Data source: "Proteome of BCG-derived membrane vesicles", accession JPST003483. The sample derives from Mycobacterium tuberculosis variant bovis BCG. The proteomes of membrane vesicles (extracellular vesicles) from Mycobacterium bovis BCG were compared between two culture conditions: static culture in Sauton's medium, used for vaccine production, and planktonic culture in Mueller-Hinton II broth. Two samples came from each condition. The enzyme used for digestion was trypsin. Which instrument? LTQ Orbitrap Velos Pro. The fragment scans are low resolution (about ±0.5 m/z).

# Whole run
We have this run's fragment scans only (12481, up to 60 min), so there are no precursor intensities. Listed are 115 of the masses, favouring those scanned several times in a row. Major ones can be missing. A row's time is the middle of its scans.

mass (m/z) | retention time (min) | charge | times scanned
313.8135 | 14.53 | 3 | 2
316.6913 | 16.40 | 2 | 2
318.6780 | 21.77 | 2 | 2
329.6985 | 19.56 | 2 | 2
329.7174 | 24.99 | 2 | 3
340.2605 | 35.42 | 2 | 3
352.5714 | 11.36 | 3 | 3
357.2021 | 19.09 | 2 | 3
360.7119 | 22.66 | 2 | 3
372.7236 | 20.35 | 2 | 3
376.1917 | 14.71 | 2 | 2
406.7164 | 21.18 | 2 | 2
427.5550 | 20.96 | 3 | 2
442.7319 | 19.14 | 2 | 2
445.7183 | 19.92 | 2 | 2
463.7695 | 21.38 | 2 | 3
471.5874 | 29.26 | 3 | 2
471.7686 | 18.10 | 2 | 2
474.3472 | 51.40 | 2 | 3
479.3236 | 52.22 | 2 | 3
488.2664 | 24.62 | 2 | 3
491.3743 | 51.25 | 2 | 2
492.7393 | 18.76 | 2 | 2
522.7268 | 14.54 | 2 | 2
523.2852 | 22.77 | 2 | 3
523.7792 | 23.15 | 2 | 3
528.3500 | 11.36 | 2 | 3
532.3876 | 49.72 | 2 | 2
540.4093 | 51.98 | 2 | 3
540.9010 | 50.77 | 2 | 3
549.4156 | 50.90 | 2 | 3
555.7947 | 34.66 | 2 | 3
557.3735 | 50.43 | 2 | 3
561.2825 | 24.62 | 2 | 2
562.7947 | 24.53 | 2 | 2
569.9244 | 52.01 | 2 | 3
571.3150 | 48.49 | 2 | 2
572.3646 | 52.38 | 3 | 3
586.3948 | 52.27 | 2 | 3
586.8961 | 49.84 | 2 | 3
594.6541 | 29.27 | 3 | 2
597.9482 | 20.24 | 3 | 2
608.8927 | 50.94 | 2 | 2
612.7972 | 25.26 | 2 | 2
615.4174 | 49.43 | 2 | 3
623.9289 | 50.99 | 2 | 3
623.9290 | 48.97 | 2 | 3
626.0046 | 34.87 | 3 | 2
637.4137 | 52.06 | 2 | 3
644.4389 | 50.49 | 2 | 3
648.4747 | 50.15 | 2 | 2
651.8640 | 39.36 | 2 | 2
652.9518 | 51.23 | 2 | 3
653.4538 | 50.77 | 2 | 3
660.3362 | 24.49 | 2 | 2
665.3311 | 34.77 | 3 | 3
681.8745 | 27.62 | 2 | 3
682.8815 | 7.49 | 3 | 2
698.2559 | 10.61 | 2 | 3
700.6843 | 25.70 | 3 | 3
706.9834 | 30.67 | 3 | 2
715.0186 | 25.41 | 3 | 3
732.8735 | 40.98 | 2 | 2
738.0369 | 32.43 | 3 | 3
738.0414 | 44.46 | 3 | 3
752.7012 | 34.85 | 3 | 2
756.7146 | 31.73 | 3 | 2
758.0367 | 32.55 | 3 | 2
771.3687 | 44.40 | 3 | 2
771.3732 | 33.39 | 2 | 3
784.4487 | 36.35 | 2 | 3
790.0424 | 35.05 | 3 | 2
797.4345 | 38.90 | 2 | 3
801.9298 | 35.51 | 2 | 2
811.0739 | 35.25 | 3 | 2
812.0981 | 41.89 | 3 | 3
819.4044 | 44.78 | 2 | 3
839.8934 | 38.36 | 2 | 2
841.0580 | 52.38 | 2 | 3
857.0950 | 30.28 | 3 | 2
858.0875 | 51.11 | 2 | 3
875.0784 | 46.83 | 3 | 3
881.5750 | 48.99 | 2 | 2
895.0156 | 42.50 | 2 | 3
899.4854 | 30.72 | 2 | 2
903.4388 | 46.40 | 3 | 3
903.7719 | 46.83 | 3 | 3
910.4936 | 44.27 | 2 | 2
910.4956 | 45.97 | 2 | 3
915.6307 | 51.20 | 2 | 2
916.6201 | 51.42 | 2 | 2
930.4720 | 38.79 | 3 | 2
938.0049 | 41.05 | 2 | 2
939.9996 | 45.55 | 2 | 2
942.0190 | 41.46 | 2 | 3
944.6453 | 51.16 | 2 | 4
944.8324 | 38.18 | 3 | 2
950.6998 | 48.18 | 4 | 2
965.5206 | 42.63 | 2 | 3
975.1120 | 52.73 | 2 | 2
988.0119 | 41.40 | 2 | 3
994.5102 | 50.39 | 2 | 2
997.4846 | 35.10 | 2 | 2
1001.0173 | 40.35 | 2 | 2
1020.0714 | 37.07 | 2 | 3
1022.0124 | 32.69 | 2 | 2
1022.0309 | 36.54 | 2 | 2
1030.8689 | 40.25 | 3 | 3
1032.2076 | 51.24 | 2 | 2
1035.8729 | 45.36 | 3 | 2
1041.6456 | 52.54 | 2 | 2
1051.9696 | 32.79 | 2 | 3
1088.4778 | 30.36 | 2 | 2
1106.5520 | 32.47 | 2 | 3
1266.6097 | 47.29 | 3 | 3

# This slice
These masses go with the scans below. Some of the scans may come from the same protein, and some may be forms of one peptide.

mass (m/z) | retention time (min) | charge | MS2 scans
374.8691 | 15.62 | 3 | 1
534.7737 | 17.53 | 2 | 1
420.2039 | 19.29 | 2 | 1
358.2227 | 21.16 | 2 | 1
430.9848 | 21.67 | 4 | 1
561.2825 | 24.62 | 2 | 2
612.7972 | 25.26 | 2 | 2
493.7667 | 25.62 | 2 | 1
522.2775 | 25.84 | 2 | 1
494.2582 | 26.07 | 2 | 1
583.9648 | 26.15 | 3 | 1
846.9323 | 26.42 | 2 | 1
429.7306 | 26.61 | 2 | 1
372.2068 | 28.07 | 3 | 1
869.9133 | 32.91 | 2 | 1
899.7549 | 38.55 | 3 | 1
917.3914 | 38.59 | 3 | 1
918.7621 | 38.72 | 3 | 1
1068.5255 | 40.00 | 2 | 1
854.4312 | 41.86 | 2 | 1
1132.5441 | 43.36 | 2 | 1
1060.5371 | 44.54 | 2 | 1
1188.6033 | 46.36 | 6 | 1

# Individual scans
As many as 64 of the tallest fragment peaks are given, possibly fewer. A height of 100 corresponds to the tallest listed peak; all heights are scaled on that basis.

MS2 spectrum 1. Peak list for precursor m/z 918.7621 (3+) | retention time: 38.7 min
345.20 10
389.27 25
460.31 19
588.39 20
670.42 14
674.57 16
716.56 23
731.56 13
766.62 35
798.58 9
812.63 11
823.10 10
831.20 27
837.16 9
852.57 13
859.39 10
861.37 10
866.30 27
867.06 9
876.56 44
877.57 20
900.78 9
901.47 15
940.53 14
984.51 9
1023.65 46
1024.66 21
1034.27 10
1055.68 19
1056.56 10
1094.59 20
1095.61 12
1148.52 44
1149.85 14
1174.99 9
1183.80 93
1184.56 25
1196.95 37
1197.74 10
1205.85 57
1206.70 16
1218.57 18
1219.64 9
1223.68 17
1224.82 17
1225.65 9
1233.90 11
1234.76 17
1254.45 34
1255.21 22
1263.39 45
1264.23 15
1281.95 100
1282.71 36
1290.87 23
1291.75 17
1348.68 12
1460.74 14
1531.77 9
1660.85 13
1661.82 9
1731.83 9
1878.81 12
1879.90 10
Assigned peaks:
345.20 → b3
389.27 → y3
460.31 → y4
588.39 → y5
670.42 → b6
674.57 → b12 2+
716.56 → y6
766.62 → b14 2+
831.20 → b15 2+
859.39 → y7-NH3
866.30 → b16 2+
876.56 → y7
877.57 → y7 M+1
984.51 → b9
1023.65 → y8
1024.66 → y8 M+1
1094.59 → y9
1095.61 → y9 M+1
1183.80 → b21 2+
1205.85 → y21 2+
1218.57 → b11
1219.64 → b11 M+1
1223.68 → y10
1263.39 → y22 2+
1281.95 → b23-H2O 2+
1290.87 → b23 2+
1460.74 → b13
1531.77 → b14
1660.85 → b15
1661.82 → b15 M+1
1731.83 → b16
1878.81 → b17
1879.90 → b17 M+1
Leading candidate: [+57.0215]-TADPVEGEQAYELAEAFC[+57.0215]QQATLR [about even]; else TAD[+57.0215]PVEGEQAYELAEAFC[+57.0215]QQATLR [less likely]
The site of the modification is ambiguous.
From: Probable acyl-CoA dehydrogenase FadE10 (fadE10, P9WQF7), if the peptide is right

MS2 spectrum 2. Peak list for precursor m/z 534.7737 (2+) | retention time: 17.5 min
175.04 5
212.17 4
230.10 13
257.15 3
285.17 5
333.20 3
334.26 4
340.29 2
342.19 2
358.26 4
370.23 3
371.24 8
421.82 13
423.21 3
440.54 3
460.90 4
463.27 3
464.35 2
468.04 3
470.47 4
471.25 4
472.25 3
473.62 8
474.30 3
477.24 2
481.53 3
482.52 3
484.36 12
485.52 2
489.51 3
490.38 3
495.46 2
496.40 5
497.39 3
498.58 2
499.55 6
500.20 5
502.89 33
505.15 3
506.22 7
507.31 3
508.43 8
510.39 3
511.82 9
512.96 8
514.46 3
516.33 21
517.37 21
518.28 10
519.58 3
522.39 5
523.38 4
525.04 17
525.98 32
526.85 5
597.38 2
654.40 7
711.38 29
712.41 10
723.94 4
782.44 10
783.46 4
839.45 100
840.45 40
Assigned peaks:
212.17 → b2-H2O
230.10 → b2
340.29 → b4-H2O
358.26 → b4
484.36 → y10 2+
510.39 → y4
525.98 → p-H2O 2+
597.38 → y5
654.40 → y6
711.38 → y7
712.41 → y7 M+1
782.44 → y8
783.46 → y8 M+1
839.45 → y9
840.45 → y9 M+1
Leading candidate: TKGAGGSFTSR [almost certain]
From: Transmembrane protein (CAB90_02425, A0A2I7W8T6)

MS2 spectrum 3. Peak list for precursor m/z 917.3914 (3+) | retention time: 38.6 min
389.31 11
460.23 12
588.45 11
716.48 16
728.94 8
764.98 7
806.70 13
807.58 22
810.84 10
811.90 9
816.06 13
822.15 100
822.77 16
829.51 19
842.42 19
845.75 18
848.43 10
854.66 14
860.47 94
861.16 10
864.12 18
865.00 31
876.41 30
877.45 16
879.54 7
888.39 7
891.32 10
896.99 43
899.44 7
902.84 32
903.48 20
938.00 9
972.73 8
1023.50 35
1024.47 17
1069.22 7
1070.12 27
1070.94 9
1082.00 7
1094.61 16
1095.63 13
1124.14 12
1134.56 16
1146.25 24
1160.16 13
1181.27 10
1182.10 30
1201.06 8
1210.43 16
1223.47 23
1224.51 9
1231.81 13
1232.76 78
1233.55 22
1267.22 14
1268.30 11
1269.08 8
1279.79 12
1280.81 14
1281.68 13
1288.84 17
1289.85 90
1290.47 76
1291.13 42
Assigned peaks:
389.31 → y3
460.23 → y4
588.45 → y5
716.48 → y6
728.94 → b13 2+
876.41 → y7
877.45 → y7 M+1
899.44 → a9
938.00 → b17 2+
1023.50 → y8
1024.47 → y8 M+1
1069.22 → y18 2+
1082.00 → b19 2+
1094.61 → y9
1095.63 → y9 M+1
1146.25 → b20 2+
1223.47 → y10
1224.51 → y10 M+1
1231.81 → y21 2+ or b22 2+
1288.84 → b23 2+
1289.85 → y22 2+
Leading candidate: TADPVEGEQAYELAEAFC[+57.0215]QQATLR, carrying an iron(III) ion in place of three protons (+52.911 Da) at an undetermined site [about even]
From: Probable acyl-CoA dehydrogenase FadE10 (fadE10, P9WQF7), if the peptide is right

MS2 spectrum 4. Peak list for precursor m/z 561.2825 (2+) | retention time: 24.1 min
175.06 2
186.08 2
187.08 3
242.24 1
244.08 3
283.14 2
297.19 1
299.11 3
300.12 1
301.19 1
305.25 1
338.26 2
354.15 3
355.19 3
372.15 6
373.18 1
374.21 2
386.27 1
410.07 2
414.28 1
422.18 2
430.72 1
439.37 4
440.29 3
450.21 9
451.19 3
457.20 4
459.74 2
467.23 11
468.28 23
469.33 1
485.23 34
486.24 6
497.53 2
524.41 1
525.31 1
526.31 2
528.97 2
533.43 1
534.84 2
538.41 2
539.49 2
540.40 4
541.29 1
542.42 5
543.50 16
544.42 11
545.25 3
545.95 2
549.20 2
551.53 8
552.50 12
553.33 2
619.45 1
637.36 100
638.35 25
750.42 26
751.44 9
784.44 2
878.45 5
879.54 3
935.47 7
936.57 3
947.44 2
Assigned peaks:
175.06 → y1
187.08 → b2
244.08 → b3
338.26 → y2
354.15 → b4-H2O
372.15 → b4
373.18 → b4 M+1
422.18 → y3-NH3
439.37 → y3
457.20 → a5
467.23 → b5-H2O
468.28 → y8 2+ or b5-NH3
485.23 → b5
486.24 → b5 M+1
540.40 → y4
541.29 → y4 M+1
552.50 → p-H2O 2+
637.36 → y5
638.35 → y5 M+1
750.42 → y6
751.44 → y6 M+1
878.45 → y7
879.54 → y7 M+1
935.47 → y8
936.57 → y8 M+1
Leading candidate: GEGQLPTTYR [almost certain]
From: Probable acyl-CoA dehydrogenase FadE10 (fadE10, P9WQF7)

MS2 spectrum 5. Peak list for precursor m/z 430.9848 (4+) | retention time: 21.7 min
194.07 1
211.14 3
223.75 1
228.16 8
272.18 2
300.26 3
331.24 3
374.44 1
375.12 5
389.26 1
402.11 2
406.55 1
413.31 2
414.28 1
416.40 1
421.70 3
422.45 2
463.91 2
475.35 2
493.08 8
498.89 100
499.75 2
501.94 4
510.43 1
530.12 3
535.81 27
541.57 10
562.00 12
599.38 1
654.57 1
Assigned peaks:
211.14 → b2-NH3
228.16 → b2
300.26 → b5 2+
375.12 → y11 3+
498.89 → y14 3+
541.57 → y15 3+
562.00 → y11 2+
Leading candidate: VQWGKPVGQHEAVASK [highly likely]
From: Probable acyl-CoA dehydrogenase FadE10 (fadE10, P9WQF7)

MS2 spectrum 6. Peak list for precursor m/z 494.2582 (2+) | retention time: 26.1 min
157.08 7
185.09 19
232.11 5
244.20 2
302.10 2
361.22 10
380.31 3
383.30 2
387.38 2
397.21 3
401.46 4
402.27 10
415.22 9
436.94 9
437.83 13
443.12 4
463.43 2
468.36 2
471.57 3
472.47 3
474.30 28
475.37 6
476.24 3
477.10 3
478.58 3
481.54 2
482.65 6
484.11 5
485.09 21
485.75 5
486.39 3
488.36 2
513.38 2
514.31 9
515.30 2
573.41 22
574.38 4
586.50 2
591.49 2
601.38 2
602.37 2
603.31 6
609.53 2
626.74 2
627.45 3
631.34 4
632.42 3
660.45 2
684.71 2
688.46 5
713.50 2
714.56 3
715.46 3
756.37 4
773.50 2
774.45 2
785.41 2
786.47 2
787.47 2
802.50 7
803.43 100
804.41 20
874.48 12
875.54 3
Assigned peaks:
185.09 → b2
232.11 → y2
361.22 → y3
397.21 → b4-H2O
402.27 → y7 2+
415.22 → b4
437.83 → y8 2+
474.30 → y4
475.37 → y4 M+1
485.09 → p-H2O 2+
514.31 → b5
515.30 → b5 M+1
573.41 → y5
574.38 → y5 M+1
627.45 → b6
688.46 → y6
756.37 → b7
803.43 → y7
804.41 → y7 M+1
874.48 → y8
875.54 → y8 M+1
Leading candidate: LAN[+0.9840]DVLEGR [almost certain]
From: Probable acyl-CoA dehydrogenase FadE10 (fadE10, P9WQF7)

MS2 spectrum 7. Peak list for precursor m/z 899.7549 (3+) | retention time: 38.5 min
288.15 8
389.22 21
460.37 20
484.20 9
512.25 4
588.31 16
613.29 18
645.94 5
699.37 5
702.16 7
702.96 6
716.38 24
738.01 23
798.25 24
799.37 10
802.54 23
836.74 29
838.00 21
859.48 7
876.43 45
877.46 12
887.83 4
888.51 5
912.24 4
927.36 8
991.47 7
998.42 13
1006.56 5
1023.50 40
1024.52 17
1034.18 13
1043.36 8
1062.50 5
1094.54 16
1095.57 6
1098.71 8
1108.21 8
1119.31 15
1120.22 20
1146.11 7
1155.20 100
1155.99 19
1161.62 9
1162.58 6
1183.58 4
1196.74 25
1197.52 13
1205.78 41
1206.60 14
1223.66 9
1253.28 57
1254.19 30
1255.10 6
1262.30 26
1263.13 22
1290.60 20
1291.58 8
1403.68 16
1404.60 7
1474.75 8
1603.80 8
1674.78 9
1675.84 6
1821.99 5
Assigned peaks:
389.22 → y3
460.37 → y4
484.20 → b5
512.25 → y8 2+
588.31 → y5
613.29 → b6
645.94 → b12 2+
699.37 → y6-NH3
716.38 → y6
738.01 → b14 2+
802.54 → b15 2+
838.00 → b16 2+
859.48 → y7-NH3
876.43 → y7
877.46 → y7 M+1
927.36 → b9
991.47 → b18 2+
998.42 → b10
1006.56 → y8-NH3
1023.50 → y8
1024.52 → y8 M+1
1034.18 → y18-H2O 2+
1094.54 → y9
1095.57 → y9 M+1
1098.71 → y19-H2O 2+
1119.31 → b20 2+
1146.11 → b21-H2O 2+
1155.20 → b21 2+
1161.62 → b11
1162.58 → b11 M+1
1196.74 → b22-H2O 2+ or y21-H2O 2+
1205.78 → y21 2+ or b22 2+
1223.66 → y10
1253.28 → b23-H2O 2+
1262.30 → b23 2+
1290.60 → b12
1291.58 → b12 M+1
1403.68 → b13
1404.60 → b13 M+1
1474.75 → b14
1603.80 → b15
1674.78 → b16
1675.84 → b16 M+1
1821.99 → b17
Leading candidate: TADPVEGEQAYELAEAFC[+57.0215]QQATLR [almost certain]
From: Probable acyl-CoA dehydrogenase FadE10 (fadE10, P9WQF7)

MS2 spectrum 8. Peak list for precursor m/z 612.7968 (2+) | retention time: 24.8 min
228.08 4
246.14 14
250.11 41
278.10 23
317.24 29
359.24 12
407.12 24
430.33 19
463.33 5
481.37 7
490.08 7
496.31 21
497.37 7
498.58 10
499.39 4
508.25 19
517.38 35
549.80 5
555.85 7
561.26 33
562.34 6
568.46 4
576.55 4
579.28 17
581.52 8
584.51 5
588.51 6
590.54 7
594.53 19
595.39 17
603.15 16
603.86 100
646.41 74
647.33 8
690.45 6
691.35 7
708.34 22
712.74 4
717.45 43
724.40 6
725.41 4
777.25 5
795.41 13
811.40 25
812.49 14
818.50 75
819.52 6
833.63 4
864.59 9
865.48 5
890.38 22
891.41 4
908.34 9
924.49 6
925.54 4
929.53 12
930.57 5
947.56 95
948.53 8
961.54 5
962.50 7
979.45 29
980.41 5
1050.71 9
Assigned peaks:
246.14 → y2
250.11 → a2
278.10 → b2
317.24 → y3
359.24 → y7 2+
407.12 → b3
430.33 → y4
508.25 → b4
517.38 → y5
555.85 → y10 2+
561.26 → b5-H2O
562.34 → b5-H2O M+1
579.28 → b5
603.86 → p-H2O 2+
646.41 → y6
647.33 → y6 M+1
690.45 → b6-H2O
708.34 → b6
717.45 → y7
795.41 → b7
818.50 → y8
819.52 → y8 M+1
890.38 → b8-H2O
891.41 → b8-H2O M+1
908.34 → b8
929.53 → y9-H2O
947.56 → y9
948.53 → y9 M+1
961.54 → b9-H2O
979.45 → b9
980.41 → b9 M+1
Leading candidate: [+57.0215]-GYETAESLAAR [more likely than not]
From: Probable acyl-CoA dehydrogenase FadE10 (fadE10, P9WQF7), if the peptide is right

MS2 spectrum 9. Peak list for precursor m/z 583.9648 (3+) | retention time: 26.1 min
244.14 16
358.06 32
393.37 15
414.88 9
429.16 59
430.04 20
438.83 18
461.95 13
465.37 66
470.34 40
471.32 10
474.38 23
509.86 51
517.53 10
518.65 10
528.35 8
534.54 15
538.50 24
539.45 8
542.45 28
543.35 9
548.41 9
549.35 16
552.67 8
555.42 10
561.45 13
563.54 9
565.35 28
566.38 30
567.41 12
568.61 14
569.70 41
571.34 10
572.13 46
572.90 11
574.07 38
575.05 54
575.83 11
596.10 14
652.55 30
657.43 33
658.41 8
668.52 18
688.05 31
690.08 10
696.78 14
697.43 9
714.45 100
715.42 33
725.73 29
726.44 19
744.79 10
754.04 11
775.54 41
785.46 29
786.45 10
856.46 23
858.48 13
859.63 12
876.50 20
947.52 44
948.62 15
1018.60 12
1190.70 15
Assigned peaks:
244.14 → y2
358.06 → y3 or y7 2+
393.37 → y8 2+
429.16 → y4 or y9 2+
438.83 → b8-H2O 2+
474.38 → b9-H2O 2+
509.86 → b10-H2O 2+
517.53 → y15 3+
538.50 → b11-H2O 2+
542.45 → y5
543.35 → y5 M+1
652.55 → b13-H2O 2+
657.43 → y6
658.41 → y6 M+1
668.52 → y13 2+
688.05 → b14-H2O 2+
696.78 → b14 2+
714.45 → y7
715.42 → y7 M+1
754.04 → b15 2+
775.54 → y15 2+
785.46 → y8
786.45 → y8 M+1
856.46 → y9
876.50 → b8-H2O
947.52 → b9-H2O
948.62 → b9-H2O M+1
Leading candidate: EAVDAH[+57.0215]LTAAGDLANPK [more likely than not]
From: Probable acyl-CoA dehydrogenase FadE10 (fadE10, P9WQF7), if the peptide is right

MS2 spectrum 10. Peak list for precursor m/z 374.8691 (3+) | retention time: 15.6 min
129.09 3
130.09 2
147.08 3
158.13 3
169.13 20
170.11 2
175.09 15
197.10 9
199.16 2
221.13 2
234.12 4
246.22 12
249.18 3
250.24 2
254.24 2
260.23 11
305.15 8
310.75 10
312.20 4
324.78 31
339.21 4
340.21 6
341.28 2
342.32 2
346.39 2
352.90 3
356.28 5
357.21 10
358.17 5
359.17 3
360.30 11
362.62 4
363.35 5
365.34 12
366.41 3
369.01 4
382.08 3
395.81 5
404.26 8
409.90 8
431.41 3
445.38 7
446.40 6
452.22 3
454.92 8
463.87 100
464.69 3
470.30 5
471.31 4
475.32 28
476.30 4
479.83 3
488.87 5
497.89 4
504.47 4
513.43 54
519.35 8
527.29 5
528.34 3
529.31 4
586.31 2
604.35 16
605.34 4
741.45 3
Assigned peaks:
129.09 → y1-H2O
147.08 → y1
169.13 → a2
197.10 → b2
234.12 → y2
260.23 → b5 2+
305.15 → y3
324.78 → b6 2+
360.30 → b7 2+
404.26 → y4
409.90 → b8 2+
445.38 → b9 2+
454.92 → y9-H2O 2+
463.87 → y9 2+
475.32 → y5
476.30 → y5 M+1
488.87 → b10 2+
513.43 → y10 2+
519.35 → b5
604.35 → y6
605.34 → y6 M+1
741.45 → y7
Leading candidate: PVGQHEAVASK [almost certain]
From: Probable acyl-CoA dehydrogenase FadE10 (fadE10, P9WQF7)

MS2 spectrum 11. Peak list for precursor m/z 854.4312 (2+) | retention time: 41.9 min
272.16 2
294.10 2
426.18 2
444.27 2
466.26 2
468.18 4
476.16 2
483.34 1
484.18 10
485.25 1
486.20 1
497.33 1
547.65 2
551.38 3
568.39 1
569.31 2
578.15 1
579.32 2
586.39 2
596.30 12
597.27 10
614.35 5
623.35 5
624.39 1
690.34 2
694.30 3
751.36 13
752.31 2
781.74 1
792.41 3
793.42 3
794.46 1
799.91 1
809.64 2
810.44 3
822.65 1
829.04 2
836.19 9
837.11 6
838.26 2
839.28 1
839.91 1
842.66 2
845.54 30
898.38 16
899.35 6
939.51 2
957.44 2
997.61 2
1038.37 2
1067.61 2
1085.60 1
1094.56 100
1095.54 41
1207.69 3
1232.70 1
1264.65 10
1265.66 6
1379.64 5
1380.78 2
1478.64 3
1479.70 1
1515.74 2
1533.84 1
Assigned peaks:
426.18 → b4-H2O
484.18 → b5-NH3
485.25 → b5-NH3 M+1
596.30 → b6-H2O
614.35 → b6
623.35 → y4
624.39 → y4 M+1
694.30 → y5
751.36 → y6
752.31 → y6 M+1
792.41 → b8-H2O
793.42 → b8-NH3
794.46 → b8-NH3 M+1
810.44 → b8
845.54 → p-H2O 2+
898.38 → y7
899.35 → y7 M+1
1085.60 → b11
1094.56 → y9
1095.54 → y9 M+1
1207.69 → y10
1264.65 → y11
1265.66 → y11 M+1
1379.64 → y12
1380.78 → y12 M+1
1478.64 → y13
1479.70 → y13 M+1
Leading candidate: QTVDGLPVFGAFWDR [almost certain]
From: Fructose-bisphosphate aldolase (DKC2_0394, A0A045INX9)

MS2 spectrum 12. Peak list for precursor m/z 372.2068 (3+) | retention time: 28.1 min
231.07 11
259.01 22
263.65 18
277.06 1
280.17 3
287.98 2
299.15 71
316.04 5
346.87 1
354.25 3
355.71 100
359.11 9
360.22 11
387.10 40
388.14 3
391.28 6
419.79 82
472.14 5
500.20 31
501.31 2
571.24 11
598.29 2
Assigned peaks:
259.01 → b2-H2O
263.65 → y4 2+
277.06 → b2
299.15 → y5 2+
316.04 → b3-H2O
355.71 → y6 2+
387.10 → b4-H2O
388.14 → b4-H2O M+1
391.28 → y7 2+
419.79 → y8 2+
571.24 → b6-H2O
Leading candidate: EFGALATHLR [almost certain]
From: Probable acyl-CoA dehydrogenase FadE10 (fadE10, P9WQF7)

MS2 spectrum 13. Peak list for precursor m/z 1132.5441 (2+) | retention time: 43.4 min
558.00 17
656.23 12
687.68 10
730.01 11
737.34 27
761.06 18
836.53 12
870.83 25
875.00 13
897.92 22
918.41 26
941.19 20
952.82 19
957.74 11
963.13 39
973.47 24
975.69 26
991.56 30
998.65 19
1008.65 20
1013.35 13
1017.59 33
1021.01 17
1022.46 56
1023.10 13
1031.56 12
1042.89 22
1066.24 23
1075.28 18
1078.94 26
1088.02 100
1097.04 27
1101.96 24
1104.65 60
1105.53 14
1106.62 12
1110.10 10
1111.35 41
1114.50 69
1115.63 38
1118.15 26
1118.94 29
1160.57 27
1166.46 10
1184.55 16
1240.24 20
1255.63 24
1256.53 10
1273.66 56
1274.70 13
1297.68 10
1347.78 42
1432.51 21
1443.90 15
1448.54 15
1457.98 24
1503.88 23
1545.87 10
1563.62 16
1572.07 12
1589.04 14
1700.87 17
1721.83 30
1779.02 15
Assigned peaks:
973.47 → b8-H2O
991.56 → b8
1104.65 → b9
1105.53 → b9 M+1
1160.57 → y11
1255.63 → y12-H2O
1256.53 → y12-H2O M+1
1273.66 → y12
1274.70 → y12 M+1
1347.78 → b11
1443.90 → y14
1545.87 → b13-H2O
1700.87 → y16
1721.83 → b15
1779.02 → b16
Leading candidate: YTWLEQGILDQSEGTGPWIA [highly likely]
From: Probable acyl-CoA dehydrogenase FadE10 (fadE10, P9WQF7)

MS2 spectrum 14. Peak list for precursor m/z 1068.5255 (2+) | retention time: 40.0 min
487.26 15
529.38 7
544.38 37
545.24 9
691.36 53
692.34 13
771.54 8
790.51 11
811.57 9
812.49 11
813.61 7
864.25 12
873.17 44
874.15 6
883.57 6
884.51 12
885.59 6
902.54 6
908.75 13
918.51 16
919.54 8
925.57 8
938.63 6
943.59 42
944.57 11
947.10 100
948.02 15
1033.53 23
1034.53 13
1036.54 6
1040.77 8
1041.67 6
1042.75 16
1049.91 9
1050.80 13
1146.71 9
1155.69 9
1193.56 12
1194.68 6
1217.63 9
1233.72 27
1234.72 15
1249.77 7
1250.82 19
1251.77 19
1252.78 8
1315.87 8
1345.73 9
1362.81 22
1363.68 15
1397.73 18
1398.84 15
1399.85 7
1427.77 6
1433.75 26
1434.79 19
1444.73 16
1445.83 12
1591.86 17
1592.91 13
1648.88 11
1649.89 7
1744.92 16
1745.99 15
Assigned peaks:
529.38 → y4
771.54 → y6
925.57 → y8-H2O
943.59 → y8
944.57 → y8 M+1
1042.75 → y9
1155.69 → y10
1193.56 → b10
1194.68 → b10 M+1
1250.82 → b11
1251.77 → b11 M+1
1315.87 → y11
Leading candidate: LWSSEM[+15.9949]AC[+57.0215]LVGDELLQIR [highly likely]
From: Probable acyl-CoA dehydrogenase FadE10 (fadE10, P9WQF7)

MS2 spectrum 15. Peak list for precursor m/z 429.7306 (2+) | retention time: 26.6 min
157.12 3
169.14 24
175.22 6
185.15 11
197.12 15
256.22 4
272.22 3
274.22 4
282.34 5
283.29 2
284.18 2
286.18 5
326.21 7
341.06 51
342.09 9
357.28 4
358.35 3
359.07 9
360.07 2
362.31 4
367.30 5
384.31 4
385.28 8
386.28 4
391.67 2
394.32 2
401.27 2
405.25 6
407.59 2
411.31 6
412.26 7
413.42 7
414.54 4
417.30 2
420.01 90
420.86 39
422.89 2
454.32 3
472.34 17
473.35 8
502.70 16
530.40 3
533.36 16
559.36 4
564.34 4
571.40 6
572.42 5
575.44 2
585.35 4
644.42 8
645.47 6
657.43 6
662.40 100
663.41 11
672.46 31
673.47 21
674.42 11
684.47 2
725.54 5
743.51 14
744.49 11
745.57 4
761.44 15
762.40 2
Assigned peaks:
157.12 → y1-H2O
169.14 → a2
175.22 → y1
197.12 → b2
256.22 → y2-H2O
274.22 → y2
326.21 → b3
405.25 → y3
454.32 → b4
533.36 → y4
585.35 → b5
644.42 → y5-H2O
662.40 → y5
663.41 → y5 M+1
684.47 → b6
743.51 → y6-H2O
761.44 → y6
762.40 → y6 M+1
Leading candidate: PVEQMVR [almost certain]
From: Probable acyl-CoA dehydrogenase FadE10 (fadE10, P9WQF7)

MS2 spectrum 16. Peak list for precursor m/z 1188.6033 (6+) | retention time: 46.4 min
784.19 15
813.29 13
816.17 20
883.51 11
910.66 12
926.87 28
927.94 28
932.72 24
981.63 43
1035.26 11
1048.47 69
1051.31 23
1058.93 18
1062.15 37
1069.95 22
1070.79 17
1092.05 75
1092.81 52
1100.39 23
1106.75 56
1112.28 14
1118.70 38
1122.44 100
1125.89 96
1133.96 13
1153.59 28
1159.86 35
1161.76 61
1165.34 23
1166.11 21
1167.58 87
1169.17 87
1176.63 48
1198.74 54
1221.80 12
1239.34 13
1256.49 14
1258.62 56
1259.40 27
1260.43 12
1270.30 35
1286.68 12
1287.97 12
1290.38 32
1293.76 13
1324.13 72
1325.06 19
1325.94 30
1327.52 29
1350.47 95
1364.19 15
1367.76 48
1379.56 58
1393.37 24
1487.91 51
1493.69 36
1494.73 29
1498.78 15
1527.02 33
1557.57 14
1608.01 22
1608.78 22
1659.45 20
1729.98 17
Assigned peaks: nothing assigned
Leading candidate: no confident match

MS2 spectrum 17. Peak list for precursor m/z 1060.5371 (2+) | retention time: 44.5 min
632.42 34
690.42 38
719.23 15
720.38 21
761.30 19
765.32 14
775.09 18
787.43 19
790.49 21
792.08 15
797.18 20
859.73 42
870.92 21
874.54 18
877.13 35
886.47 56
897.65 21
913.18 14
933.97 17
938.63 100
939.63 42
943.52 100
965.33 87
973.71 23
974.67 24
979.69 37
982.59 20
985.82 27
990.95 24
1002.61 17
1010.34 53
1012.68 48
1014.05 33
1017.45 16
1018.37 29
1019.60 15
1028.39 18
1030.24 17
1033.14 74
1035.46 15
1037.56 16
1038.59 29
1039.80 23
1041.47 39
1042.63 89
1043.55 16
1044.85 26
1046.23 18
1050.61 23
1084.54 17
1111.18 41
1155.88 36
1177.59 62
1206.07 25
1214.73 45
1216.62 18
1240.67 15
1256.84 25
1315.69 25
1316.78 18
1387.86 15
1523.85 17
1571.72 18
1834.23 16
Compared with scan 14, the neutral mass is about 15.98 Da lighter. Shared peaks include scan 14's y8, y9, y10 and y11. Shifted by that mass: that scan's b10 to 1177.59.
Assigned peaks:
787.43 → b7-H2O
886.47 → y7
943.52 → y8
965.33 → b8
1042.63 → y9
1043.55 → y9 M+1
1155.88 → y10
1177.59 → b10
1216.62 → b11-H2O
1315.69 → y11
1316.78 → y11 M+1
Leading candidate: LWSSEMAC[+57.0215]LVGDELLQIR [highly likely]
From: Probable acyl-CoA dehydrogenase FadE10 (fadE10, P9WQF7)

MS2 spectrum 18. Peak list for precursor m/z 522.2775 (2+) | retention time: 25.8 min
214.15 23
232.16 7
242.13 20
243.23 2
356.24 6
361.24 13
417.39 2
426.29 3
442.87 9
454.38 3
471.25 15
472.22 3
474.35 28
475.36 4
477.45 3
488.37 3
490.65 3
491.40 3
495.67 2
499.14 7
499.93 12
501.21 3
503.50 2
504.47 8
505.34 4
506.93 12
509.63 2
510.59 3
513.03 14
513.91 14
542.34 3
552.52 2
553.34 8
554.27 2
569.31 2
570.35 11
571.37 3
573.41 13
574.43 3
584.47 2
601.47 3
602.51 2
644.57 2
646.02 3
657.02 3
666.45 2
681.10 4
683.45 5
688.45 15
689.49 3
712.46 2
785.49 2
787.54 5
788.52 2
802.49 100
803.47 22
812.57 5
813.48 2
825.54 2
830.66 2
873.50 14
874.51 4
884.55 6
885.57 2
Relative to scan 6, the neutral mass is about 56.04 Da heavier. Recurring here: scan 6's y2, y3, y4, y5 and y6. Shifted by that mass: scan 6's b4 to 471.25, b5 to 570.35, b6 to 683.45, b7 to 812.57.
Assigned peaks:
214.15 → y2-H2O or a2
232.16 → y2
242.13 → b2
356.24 → b3
361.24 → y3
471.25 → b4
472.22 → b4 M+1
474.35 → y4
475.36 → y4 M+1
542.34 → a5
553.34 → b5-NH3
554.27 → b5-NH3 M+1
570.35 → b5
571.37 → b5 M+1
573.41 → y5
574.43 → y5 M+1
666.45 → b6-NH3
683.45 → b6
688.45 → y6
689.49 → y6 M+1
785.49 → y7-NH3
802.49 → y7
803.47 → y7 M+1
812.57 → b7
813.48 → b7 M+1
873.50 → y8
874.51 → y8 M+1
Leading candidate: [+57.0215]-LANDVLEGR [more likely than not]
From: Probable acyl-CoA dehydrogenase FadE10 (fadE10, P9WQF7), if the peptide is right

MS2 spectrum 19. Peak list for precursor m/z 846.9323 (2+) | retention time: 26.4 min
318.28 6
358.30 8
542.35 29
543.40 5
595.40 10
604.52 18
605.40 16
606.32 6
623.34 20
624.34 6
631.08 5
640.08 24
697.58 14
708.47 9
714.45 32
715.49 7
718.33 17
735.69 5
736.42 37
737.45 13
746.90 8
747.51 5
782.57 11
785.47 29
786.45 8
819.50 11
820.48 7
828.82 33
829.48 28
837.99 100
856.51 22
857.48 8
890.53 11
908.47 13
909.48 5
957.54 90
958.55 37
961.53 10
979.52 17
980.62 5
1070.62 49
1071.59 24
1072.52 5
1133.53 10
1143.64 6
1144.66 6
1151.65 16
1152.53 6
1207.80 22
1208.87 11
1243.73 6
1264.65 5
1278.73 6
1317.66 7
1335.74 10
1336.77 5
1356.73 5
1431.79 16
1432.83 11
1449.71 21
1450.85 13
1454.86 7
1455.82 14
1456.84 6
Assigned peaks:
358.30 → y3
542.35 → y5
543.40 → y5 M+1
595.40 → a6 or y12-H2O 2+
604.52 → y12 2+
623.34 → b6
624.34 → b6 M+1
631.08 → y13-H2O 2+
640.08 → y13 2+
697.58 → y14 2+
708.47 → a7
714.45 → y7
715.49 → y7 M+1
718.33 → b7-H2O
736.42 → b7
737.45 → b7 M+1
746.90 → y15 2+
782.57 → y16 2+
785.47 → y8
786.45 → y8 M+1
819.50 → b8-H2O
837.99 → p-H2O 2+
856.51 → y9
857.48 → y9 M+1
890.53 → b9-H2O
908.47 → b9
909.48 → b9 M+1
957.54 → y10
958.55 → y10 M+1
961.53 → b10-H2O
979.52 → b10
980.62 → b10 M+1
1070.62 → y11
1071.59 → y11 M+1
1133.53 → b12-H2O
1151.65 → b12
1152.53 → b12 M+1
1207.80 → y12
1208.87 → y12 M+1
1264.65 → b13
1278.73 → y13
1317.66 → b14-H2O
1335.74 → b14
1336.77 → b14 M+1
1431.79 → b15-H2O
1432.83 → b15-H2O M+1
1449.71 → b15
1450.85 → b15 M+1
Leading candidate: EAVDAHLTAAGDLANPK [almost certain]
From: Probable acyl-CoA dehydrogenase FadE10 (fadE10, P9WQF7)

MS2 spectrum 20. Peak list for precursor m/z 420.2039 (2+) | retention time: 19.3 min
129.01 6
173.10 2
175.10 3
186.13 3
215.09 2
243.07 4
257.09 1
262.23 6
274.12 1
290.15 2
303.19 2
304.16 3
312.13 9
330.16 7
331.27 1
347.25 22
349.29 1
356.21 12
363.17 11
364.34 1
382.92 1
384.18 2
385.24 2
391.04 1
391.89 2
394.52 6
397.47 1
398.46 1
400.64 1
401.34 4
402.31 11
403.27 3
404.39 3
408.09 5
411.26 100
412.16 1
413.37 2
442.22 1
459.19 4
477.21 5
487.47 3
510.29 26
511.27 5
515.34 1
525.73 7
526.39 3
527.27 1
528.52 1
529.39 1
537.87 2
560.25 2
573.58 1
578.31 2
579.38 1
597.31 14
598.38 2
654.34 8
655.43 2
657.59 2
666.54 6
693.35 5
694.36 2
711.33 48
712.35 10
Against scan 2, this peptide measures about 229.14 Da lighter. The peaks in common include scan 2's y4, y5, y6 and y7. Moved by the same mass: scan 2's b4 to 129.01 (b2 here).
Assigned peaks:
129.01 → b2
175.10 → y1
186.13 → b3
215.09 → a4
243.07 → b4
262.23 → y2
312.13 → b5-H2O
330.16 → b5
347.25 → y7-H2O 2+
356.21 → y7 2+
363.17 → y3
364.34 → y3 M+1
391.89 → y8 2+
411.26 → p-H2O 2+
459.19 → b6-H2O
477.21 → b6
510.29 → y4
511.27 → y4 M+1
597.31 → y5
598.38 → y5 M+1
654.34 → y6
655.43 → y6 M+1
693.35 → y7-H2O
711.33 → y7
712.35 → y7 M+1
Leading candidate: GAGGSFTSR [almost certain]
From: Transmembrane protein (CAB90_02425, A0A2I7W8T6)

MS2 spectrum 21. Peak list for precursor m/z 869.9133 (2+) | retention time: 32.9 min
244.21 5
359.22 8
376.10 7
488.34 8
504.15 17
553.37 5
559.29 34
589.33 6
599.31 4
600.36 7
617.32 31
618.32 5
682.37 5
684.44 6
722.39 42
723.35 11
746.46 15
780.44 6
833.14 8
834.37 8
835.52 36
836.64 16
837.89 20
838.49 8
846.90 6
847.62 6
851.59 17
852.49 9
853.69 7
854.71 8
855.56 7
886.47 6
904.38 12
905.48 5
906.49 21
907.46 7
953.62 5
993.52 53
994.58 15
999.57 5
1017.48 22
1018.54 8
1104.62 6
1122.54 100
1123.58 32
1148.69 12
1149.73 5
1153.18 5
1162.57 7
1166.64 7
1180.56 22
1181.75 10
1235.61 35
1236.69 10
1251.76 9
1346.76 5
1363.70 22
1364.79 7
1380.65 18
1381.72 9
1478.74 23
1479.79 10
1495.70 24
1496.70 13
Assigned peaks:
244.21 → y2
359.22 → y3
376.10 → b3
488.34 → y4
504.15 → b4
559.29 → y5
589.33 → a5
599.31 → b5-H2O
600.36 → b5-NH3
617.32 → b5
682.37 → y12 2+
722.39 → y6
723.35 → y6 M+1
746.46 → b6
835.52 → y7
836.64 → y7 M+1
886.47 → b8-H2O
904.38 → b8
905.48 → b8 M+1
906.49 → y8
907.46 → y8 M+1
993.52 → y9
994.58 → y9 M+1
999.57 → b9-H2O
1017.48 → b9
1018.54 → b9 M+1
1104.62 → y10-H2O
1122.54 → y10
1123.58 → y10 M+1
1162.57 → b10-H2O
1180.56 → b10
1181.75 → b10 M+1
1235.61 → y11
1236.69 → y11 M+1
1251.76 → b11
1346.76 → y12-NH3
1363.70 → y12
1364.79 → y12 M+1
1380.65 → b12
1381.72 → b12 M+1
1478.74 → y13
1479.79 → y13 M+1
1495.70 → b13
1496.70 → b13 M+1
Leading candidate: M[+15.9949]LDQIESALYAEDPK [almost certain]
From: Transmembrane protein (CAB90_02425, A0A2I7W8T6)

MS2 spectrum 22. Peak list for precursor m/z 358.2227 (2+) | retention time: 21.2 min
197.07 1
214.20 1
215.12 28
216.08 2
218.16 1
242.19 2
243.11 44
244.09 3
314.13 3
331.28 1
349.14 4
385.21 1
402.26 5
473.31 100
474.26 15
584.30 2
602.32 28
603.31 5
Assigned peaks:
215.12 → a2
218.16 → y2
243.11 → b2
314.13 → b3
349.14 → p-H2O 2+
402.26 → y4
473.31 → y5
474.26 → y5 M+1
602.32 → y6
603.31 → y6 M+1
Leading candidate: IEAALAK [almost certain]
From: Probable acyl-CoA dehydrogenase FadE10 (fadE10, P9WQF7)

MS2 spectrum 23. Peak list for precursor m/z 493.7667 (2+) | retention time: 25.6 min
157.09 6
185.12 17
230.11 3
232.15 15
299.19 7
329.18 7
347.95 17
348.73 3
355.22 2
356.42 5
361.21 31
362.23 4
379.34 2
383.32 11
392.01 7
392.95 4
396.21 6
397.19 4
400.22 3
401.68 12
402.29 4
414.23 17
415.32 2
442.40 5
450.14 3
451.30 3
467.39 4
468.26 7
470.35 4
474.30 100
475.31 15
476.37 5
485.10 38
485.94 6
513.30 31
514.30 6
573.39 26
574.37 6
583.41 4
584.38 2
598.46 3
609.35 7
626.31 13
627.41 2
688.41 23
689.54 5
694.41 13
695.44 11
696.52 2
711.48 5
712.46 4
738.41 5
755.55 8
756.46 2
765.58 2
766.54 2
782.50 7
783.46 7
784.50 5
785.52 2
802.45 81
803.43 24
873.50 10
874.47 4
Relative to scan 6, this peptide measures about 0.98 Da lighter. Recurring here: scan 6's b2, y2, y3, y4, y5 and y6.
Assigned peaks:
185.12 → b2
232.15 → y2
299.19 → b3
361.21 → y3
362.23 → y3 M+1
396.21 → b4-H2O
401.68 → y7 2+
414.23 → b4
415.32 → b4 M+1
474.30 → y4
475.31 → y4 M+1
485.10 → p-H2O 2+
513.30 → b5
514.30 → b5 M+1
573.39 → y5
574.37 → y5 M+1
609.35 → b6-NH3
626.31 → b6
627.41 → b6 M+1
688.41 → y6
689.54 → y6 M+1
738.41 → b7-NH3
755.55 → b7
756.46 → b7 M+1
802.45 → y7
803.43 → y7 M+1
873.50 → y8
874.47 → y8 M+1
Leading candidate: LANDVLEGR [almost certain]
From: Probable acyl-CoA dehydrogenase FadE10 (fadE10, P9WQF7)

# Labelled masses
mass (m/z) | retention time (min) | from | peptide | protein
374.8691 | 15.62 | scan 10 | PVGQHEAVASK | fadE10
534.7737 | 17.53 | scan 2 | TKGAGGSFTSR | Transmembrane protein (A0A2I7W8T6)
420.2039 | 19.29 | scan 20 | GAGGSFTSR | Transmembrane protein (A0A2I7W8T6)
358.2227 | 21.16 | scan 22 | IEAALAK | fadE10
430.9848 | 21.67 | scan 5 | VQWGKPVGQHEAVASK | fadE10
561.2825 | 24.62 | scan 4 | GEGQLPTTYR | fadE10
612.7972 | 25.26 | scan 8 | [+57.0215]-GYETAESLAAR (uncertain) | fadE10, if the peptide is right
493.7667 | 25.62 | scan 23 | LANDVLEGR | fadE10
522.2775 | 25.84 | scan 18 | [+57.0215]-LANDVLEGR (uncertain) | fadE10, if the peptide is right
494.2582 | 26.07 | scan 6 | LAN[+0.9840]DVLEGR | fadE10
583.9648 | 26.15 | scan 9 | EAVDAH[+57.0215]LTAAGDLANPK (uncertain) | fadE10, if the peptide is right
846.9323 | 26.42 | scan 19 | EAVDAHLTAAGDLANPK | fadE10
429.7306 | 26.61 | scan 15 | PVEQMVR | fadE10
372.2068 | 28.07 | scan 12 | EFGALATHLR | fadE10
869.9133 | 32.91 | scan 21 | M[+15.9949]LDQIESALYAEDPK | Transmembrane protein (A0A2I7W8T6)
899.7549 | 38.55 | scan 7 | TADPVEGEQAYELAEAFC[+57.0215]QQATLR | fadE10
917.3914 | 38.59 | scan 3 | TADPVEGEQAYELAEAFC[+57.0215]QQATLR + an iron(III) ion in place of three protons (+52.911 Da) (site open) (only a guess) | fadE10, if the peptide is right
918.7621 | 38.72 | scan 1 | [+57.0215]-TADPVEGEQAYELAEAFC[+57.0215]QQATLR (uncertain) | fadE10, if the peptide is right
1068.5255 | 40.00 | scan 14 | LWSSEM[+15.9949]AC[+57.0215]LVGDELLQIR | fadE10
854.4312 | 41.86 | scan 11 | QTVDGLPVFGAFWDR | Fructose-bisphosphate aldolase (A0A045INX9)
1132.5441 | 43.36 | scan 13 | YTWLEQGILDQSEGTGPWIA | fadE10
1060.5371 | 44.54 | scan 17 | LWSSEMAC[+57.0215]LVGDELLQIR | fadE10
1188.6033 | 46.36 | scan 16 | unlabelled | -

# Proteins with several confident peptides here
- Scans 2, 20 and 21: 3 peptides of Transmembrane protein (CAB90_02425, A0A2I7W8T6). These scans cover residues 10-24 and 113-123 of its 134 residues.
- Scans 4, 5, 6, 7, 10, 12, 13, 14, 15, 17, 19, 22 and 23: 11 peptides of Probable acyl-CoA dehydrogenase FadE10 (fadE10, P9WQF7). These scans cover residues 317-332, 363-387, 407-413, 435-451, 478-497, 553-576 and 595-623 of its 650 residues. Scans 1, 3, 8, 9 and 18 may belong here too.